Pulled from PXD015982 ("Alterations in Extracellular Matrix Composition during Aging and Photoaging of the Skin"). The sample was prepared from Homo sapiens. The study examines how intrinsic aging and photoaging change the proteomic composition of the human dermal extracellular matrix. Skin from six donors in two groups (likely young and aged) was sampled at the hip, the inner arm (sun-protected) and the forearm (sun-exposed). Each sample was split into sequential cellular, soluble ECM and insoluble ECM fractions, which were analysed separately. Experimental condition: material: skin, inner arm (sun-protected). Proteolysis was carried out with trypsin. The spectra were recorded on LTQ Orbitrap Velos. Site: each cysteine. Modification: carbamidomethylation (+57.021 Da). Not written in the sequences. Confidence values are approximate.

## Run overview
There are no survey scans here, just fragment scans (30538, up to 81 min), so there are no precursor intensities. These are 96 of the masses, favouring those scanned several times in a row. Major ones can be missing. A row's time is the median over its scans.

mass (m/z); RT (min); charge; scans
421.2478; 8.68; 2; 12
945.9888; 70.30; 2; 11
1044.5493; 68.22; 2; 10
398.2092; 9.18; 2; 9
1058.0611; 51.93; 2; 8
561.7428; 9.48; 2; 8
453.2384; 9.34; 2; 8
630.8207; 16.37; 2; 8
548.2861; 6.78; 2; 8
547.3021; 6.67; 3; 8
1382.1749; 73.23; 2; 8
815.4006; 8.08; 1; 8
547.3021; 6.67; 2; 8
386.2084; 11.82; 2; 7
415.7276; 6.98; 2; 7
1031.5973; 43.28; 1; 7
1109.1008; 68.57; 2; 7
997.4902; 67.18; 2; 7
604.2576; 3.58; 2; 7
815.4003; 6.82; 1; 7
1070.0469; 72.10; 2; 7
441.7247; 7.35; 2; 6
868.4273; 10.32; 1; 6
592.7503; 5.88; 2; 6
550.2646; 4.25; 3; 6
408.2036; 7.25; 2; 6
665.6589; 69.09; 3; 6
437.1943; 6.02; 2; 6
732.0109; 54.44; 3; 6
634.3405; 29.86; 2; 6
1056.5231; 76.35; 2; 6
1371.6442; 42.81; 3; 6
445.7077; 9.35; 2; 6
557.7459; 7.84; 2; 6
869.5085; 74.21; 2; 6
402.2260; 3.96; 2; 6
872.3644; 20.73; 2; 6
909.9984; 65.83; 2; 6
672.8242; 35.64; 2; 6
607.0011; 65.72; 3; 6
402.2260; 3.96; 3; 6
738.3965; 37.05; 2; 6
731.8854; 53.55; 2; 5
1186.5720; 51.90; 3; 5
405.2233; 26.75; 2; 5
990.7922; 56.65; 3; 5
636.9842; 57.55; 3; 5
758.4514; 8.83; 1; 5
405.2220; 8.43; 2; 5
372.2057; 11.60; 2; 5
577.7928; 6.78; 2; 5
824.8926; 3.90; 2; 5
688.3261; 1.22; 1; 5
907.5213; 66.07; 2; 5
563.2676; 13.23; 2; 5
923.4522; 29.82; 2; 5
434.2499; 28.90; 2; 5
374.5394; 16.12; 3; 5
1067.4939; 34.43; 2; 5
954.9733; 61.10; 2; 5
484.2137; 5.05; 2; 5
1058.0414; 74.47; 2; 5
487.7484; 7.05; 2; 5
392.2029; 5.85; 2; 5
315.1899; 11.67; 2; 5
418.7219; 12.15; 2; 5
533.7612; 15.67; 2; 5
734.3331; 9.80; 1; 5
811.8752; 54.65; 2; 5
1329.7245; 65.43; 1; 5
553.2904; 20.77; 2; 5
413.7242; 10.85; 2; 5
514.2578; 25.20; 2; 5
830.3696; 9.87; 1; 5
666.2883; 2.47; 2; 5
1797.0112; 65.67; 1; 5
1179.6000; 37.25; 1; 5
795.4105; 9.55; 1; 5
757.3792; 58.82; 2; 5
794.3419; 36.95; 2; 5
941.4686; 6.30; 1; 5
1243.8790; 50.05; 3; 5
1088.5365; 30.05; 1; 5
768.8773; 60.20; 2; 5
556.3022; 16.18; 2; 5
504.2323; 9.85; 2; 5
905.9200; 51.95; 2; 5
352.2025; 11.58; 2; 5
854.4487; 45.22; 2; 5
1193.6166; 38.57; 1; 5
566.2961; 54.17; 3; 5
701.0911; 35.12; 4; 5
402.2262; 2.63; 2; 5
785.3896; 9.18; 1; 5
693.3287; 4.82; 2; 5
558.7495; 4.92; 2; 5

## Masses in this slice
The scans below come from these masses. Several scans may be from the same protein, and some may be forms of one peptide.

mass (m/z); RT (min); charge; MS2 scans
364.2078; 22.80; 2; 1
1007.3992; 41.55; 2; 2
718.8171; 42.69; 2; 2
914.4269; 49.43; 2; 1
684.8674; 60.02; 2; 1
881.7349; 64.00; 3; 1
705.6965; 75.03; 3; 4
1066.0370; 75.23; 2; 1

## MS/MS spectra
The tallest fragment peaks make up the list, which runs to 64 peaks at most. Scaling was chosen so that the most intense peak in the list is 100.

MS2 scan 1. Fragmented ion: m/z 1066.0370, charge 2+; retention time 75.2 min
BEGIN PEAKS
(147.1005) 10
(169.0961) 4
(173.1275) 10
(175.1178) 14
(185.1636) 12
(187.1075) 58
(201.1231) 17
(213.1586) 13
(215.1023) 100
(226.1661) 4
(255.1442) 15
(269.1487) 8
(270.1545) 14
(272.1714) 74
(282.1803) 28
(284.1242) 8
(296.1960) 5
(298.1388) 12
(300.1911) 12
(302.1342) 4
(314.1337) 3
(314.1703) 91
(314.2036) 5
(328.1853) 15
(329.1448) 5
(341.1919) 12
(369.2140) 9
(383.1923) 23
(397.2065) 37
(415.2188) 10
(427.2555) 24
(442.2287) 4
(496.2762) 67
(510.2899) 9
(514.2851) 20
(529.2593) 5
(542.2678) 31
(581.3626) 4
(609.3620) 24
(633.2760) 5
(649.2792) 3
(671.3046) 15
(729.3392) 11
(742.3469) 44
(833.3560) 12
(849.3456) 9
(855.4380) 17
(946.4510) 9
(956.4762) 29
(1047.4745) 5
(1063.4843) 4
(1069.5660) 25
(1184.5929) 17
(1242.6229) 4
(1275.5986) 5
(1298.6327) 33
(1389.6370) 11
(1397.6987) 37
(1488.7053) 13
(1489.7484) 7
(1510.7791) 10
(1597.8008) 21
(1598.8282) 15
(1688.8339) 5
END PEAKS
Top candidate: unassigned

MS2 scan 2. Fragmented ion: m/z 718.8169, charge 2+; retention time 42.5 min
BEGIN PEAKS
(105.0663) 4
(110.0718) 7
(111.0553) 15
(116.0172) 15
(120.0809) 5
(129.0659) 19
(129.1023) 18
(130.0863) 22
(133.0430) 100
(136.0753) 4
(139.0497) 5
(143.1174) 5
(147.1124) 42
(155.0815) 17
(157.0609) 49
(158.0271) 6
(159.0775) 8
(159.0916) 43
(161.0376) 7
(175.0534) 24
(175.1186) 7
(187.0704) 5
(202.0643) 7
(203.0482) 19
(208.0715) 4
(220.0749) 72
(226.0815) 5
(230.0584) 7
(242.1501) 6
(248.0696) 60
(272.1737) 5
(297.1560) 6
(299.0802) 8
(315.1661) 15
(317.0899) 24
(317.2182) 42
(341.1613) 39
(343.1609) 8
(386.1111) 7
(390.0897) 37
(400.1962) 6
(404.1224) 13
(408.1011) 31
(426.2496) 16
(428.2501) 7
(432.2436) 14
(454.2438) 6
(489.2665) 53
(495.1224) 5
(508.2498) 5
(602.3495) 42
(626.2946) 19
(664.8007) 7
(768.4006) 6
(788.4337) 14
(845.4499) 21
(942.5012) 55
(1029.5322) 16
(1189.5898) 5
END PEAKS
Top candidate: CSCSPGWIGDGIK (prob. 99%)
Source protein: Fibrillin-1 (FBN1, P35555)
Fragment assignments: {"y1-H2O": 129.10, "y1-NH3": 130.09, "a1": 133.04, "y1": 147.11, "PG internal": 155.08, "imm(W)": 159.09, "a2": 220.07, "b2-H2O": 230.06, "b2": 248.07, "y3": 317.22, "PGW internal": 341.16, "IGDG internal": 343.16, "b3-H2O": 390.09, "b3": 408.10, "y4": 432.24, "PGWI internal": 454.24, "y5": 489.27, "y6": 602.35, "PGWIGD internal": 626.29, "y7": 788.43, "y8": 845.45, "y9": 942.50, "y10": 1029.53}

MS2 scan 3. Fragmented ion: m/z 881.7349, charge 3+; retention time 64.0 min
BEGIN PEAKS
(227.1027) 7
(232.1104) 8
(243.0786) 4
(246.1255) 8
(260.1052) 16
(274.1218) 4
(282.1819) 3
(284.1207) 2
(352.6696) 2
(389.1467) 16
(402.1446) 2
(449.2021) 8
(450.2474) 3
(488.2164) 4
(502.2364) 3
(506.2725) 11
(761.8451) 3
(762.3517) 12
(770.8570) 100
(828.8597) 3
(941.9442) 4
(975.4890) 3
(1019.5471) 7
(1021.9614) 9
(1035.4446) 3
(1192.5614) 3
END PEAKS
Top candidate: VCLDICNIDPSCGFGSWRPSFR (prob. 90%)
Source protein: Collagen alpha-3(VI) chain (COL6A3, P12111)
Fragment assignments: {"a2": 232.11, "CL-CO internal": 246.13, "b2": 260.11, "CL internal": 274.12, "CLD internal": 389.15, "PSCG internal": 402.14, "b4": 488.22, "CLDI internal": 502.24, "y4": 506.27, "y13-H2O 2+": 761.85, "y13-NH3 2+": 762.35, "y13 2+": 770.86, "y16 2+": 941.94, "y8-NH3": 975.49, "y17 2+": 1021.96, "y20 2+": 1192.56}

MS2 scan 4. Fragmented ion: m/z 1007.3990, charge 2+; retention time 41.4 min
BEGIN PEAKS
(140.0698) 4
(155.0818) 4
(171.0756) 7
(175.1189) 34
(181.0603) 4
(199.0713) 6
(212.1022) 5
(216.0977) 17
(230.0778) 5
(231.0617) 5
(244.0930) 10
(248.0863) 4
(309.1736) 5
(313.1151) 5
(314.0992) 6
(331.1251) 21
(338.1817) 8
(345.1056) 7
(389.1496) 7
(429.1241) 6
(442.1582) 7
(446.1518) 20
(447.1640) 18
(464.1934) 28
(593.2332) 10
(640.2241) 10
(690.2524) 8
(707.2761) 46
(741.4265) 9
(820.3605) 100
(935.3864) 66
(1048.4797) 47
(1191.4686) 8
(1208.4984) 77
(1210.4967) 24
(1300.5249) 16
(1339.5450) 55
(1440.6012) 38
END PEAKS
Top candidate: TNDDQTMCLDINECER (prob. 99%)
Source protein: Fibrillin-1 (FBN1, P35555)
Fragment assignments: {"y1": 175.12, "b2-NH3": 199.07, "b2": 216.10, "ND internal": 230.08, "DD internal": 231.06, "DQ internal": 244.09, "b3-H2O": 313.12, "b3-NH3": 314.10, "b3": 331.13, "NDD internal": 345.11, "CLD internal": 389.15, "b4-NH3": 429.12, "b4": 446.15, "y3-NH3": 447.16, "y3": 464.19, "y4": 593.23, "y5-NH3": 690.25, "y5": 707.28, "y6": 820.36, "y7": 935.39, "y8": 1048.48, "y9-NH3": 1191.47, "y9": 1208.50, "y10": 1339.55, "y11": 1440.60}

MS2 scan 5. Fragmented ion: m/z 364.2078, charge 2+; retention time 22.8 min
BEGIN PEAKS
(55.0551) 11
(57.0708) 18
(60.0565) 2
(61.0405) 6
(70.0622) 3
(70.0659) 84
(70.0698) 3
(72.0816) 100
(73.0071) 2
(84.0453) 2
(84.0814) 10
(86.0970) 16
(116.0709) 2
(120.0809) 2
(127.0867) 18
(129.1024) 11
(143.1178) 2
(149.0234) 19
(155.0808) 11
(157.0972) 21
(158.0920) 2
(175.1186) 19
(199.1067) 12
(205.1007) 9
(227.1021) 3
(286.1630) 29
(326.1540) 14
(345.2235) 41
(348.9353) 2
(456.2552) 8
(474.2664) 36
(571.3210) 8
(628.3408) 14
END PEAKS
Top candidate: VGPEGLR (prob. 99%)
Source protein: Collagen alpha-3(V) chain (COL5A3, P25940)
Fragment assignments: {"imm(P)": 70.07, "imm(V)": 72.08, "imm(E-H2O)": 84.05, "imm(L/I)": 86.10, "GP-CO internal": 127.09, "a2": 129.10, "GP internal": 155.08, "b2": 157.10, "y1-NH3": 158.09, "y1": 175.12, "PE-CO internal": 199.11, "PE internal": 227.10, "y5 2+": 286.16, "y3": 345.22, "y4-H2O": 456.26, "y4": 474.27, "y5": 571.32, "y6": 628.34}

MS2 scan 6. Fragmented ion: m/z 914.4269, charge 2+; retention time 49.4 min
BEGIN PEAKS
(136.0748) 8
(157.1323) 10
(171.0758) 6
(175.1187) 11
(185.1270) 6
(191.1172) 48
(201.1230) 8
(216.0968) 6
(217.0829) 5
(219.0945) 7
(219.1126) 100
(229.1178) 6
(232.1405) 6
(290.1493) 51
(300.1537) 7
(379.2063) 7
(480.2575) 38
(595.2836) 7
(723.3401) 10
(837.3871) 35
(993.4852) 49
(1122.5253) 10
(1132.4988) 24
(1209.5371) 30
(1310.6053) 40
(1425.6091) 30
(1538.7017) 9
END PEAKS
Top candidate: AFALDTSEGVNQDTFGR (prob. 99%)
Source protein: Collagen alpha-3(VI) chain (COL6A3, P12111)
Fragment assignments: {"AL-CO internal": 157.13, "y1": 175.12, "AL internal": 185.13, "a2": 191.12, "LD-CO internal": 201.12, "DT internal": 217.08, "b2": 219.11, "LD internal": 229.12, "y2": 232.14, "b3": 290.15, "ALD internal": 300.15, "y3": 379.21, "y4": 480.26, "y5": 595.28, "y6": 723.34, "y7": 837.39, "y9": 993.49, "y10": 1122.53, "y11": 1209.54, "y12": 1310.61, "y13": 1425.61, "y14": 1538.70}

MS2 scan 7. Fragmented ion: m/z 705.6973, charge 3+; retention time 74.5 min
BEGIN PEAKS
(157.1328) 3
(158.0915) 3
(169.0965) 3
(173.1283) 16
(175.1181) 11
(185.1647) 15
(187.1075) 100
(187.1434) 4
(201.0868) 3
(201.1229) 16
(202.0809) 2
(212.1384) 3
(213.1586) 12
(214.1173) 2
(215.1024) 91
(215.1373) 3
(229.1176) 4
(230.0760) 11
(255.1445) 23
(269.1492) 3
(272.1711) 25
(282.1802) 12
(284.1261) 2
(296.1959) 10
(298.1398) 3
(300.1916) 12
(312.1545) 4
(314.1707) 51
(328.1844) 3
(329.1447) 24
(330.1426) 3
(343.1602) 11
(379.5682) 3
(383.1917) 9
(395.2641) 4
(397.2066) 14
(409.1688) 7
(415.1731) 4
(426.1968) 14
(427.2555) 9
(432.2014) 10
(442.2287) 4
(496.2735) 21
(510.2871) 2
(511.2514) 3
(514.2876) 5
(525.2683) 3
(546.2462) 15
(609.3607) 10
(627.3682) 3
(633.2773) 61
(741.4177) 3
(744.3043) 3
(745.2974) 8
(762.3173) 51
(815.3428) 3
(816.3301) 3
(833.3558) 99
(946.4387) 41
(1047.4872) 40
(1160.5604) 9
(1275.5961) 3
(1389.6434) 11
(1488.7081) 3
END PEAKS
Top candidate: DVVLSIVNDLTIAESNCPR (prob. 99%)
Source protein: Collagen alpha-3(VI) chain (COL6A3, P12111)
Fragment assignments: {"y1-NH3": 158.09, "LS-CO internal": 173.13, "y1": 175.12, "VL-CO internal": 185.16, "a2": 187.11, "LT-CO internal": 187.14, "AE internal": 201.09, "LS internal": 201.12, "SN internal": 202.08, "VL internal": 213.16, "VN internal": 214.12, "b2": 215.10, "LT internal": 215.14, "DL internal": 229.12, "ND internal": 230.08, "y2-NH3": 255.14, "y2": 272.17, "VLS-H2O internal": 282.18, "VLS internal": 300.19, "b3": 314.17, "VND internal": 329.14, "NDL internal": 343.16, "y3-NH3": 415.17, "b4": 427.26, "y3": 432.20, "IVND internal": 442.23, "b5-H2O": 496.27, "b5": 514.29, "y4": 546.25, "b6-H2O": 609.36, "b6": 627.37, "y5": 633.28, "y6-H2O": 744.30, "y6-NH3": 745.30, "y6": 762.32, "y7-H2O": 815.34, "y7-NH3": 816.33, "y7": 833.36, "y8": 946.44, "y9": 1047.49, "y10": 1160.56, "y11": 1275.60, "y12": 1389.64, "y13": 1488.71}

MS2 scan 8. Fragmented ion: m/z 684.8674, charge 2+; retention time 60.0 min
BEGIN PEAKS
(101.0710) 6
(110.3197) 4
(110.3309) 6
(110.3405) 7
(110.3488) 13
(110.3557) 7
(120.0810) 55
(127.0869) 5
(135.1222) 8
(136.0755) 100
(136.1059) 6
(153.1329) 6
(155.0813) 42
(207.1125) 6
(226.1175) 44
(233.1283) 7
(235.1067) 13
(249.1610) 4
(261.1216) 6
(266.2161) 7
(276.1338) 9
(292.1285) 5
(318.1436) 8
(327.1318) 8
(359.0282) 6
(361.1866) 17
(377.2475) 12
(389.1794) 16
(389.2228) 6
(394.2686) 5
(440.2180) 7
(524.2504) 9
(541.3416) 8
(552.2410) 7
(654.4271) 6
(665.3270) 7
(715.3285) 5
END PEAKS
Top candidate: YPGAYYIFQIK(+6) (prob. 99%)
Source protein: Fibulin-5 (FBLN5, Q9UBX5)
Fragment assignments: {"imm(Q)": 101.07, "imm(F)": 120.08, "PG-CO internal": 127.09, "y1-H2O": 135.12, "imm(Y)": 136.08, "y1-NH3": 136.11, "y1": 153.13, "PG internal": 155.08, "AY-CO internal": 207.11, "PGA internal": 226.12, "a2": 233.13, "AY internal": 235.11, "b2": 261.12, "y2": 266.22, "FQ internal": 276.13, "GAY internal": 292.13, "b3": 318.14, "YY internal": 327.13, "a4": 361.19, "y3-NH3": 377.25, "b4": 389.18, "y3": 394.27, "YYI internal": 440.22, "a5": 524.25, "y4": 541.34, "b5": 552.24, "y5": 654.43, "PGAYYI internal": 665.33}

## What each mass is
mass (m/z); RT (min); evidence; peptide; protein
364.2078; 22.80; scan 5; VGPEGLR; COL5A3
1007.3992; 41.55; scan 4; TNDDQTMCLDINECER; FBN1
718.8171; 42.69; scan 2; CSCSPGWIGDGIK; FBN1
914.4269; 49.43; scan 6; AFALDTSEGVNQDTFGR; COL6A3
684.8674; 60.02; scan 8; YPGAYYIFQIK(+6); FBLN5
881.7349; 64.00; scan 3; VCLDICNIDPSCGFGSWRPSFR; COL6A3
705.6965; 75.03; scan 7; DVVLSIVNDLTIAESNCPR; COL6A3
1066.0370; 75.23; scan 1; no label; -

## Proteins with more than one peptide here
- Scans 2 and 4: 2 peptides of Fibrillin-1 (FBN1, P35555). These scans cover residues 1348-1360 and 1882-1897 of its 2871 residues.
- Scans 3, 6 and 7: 3 peptides of Collagen alpha-3(VI) chain (COL6A3, P12111). These scans cover residues 2404-2420, 2423-2441 and 2586-2607 of its 3177 residues.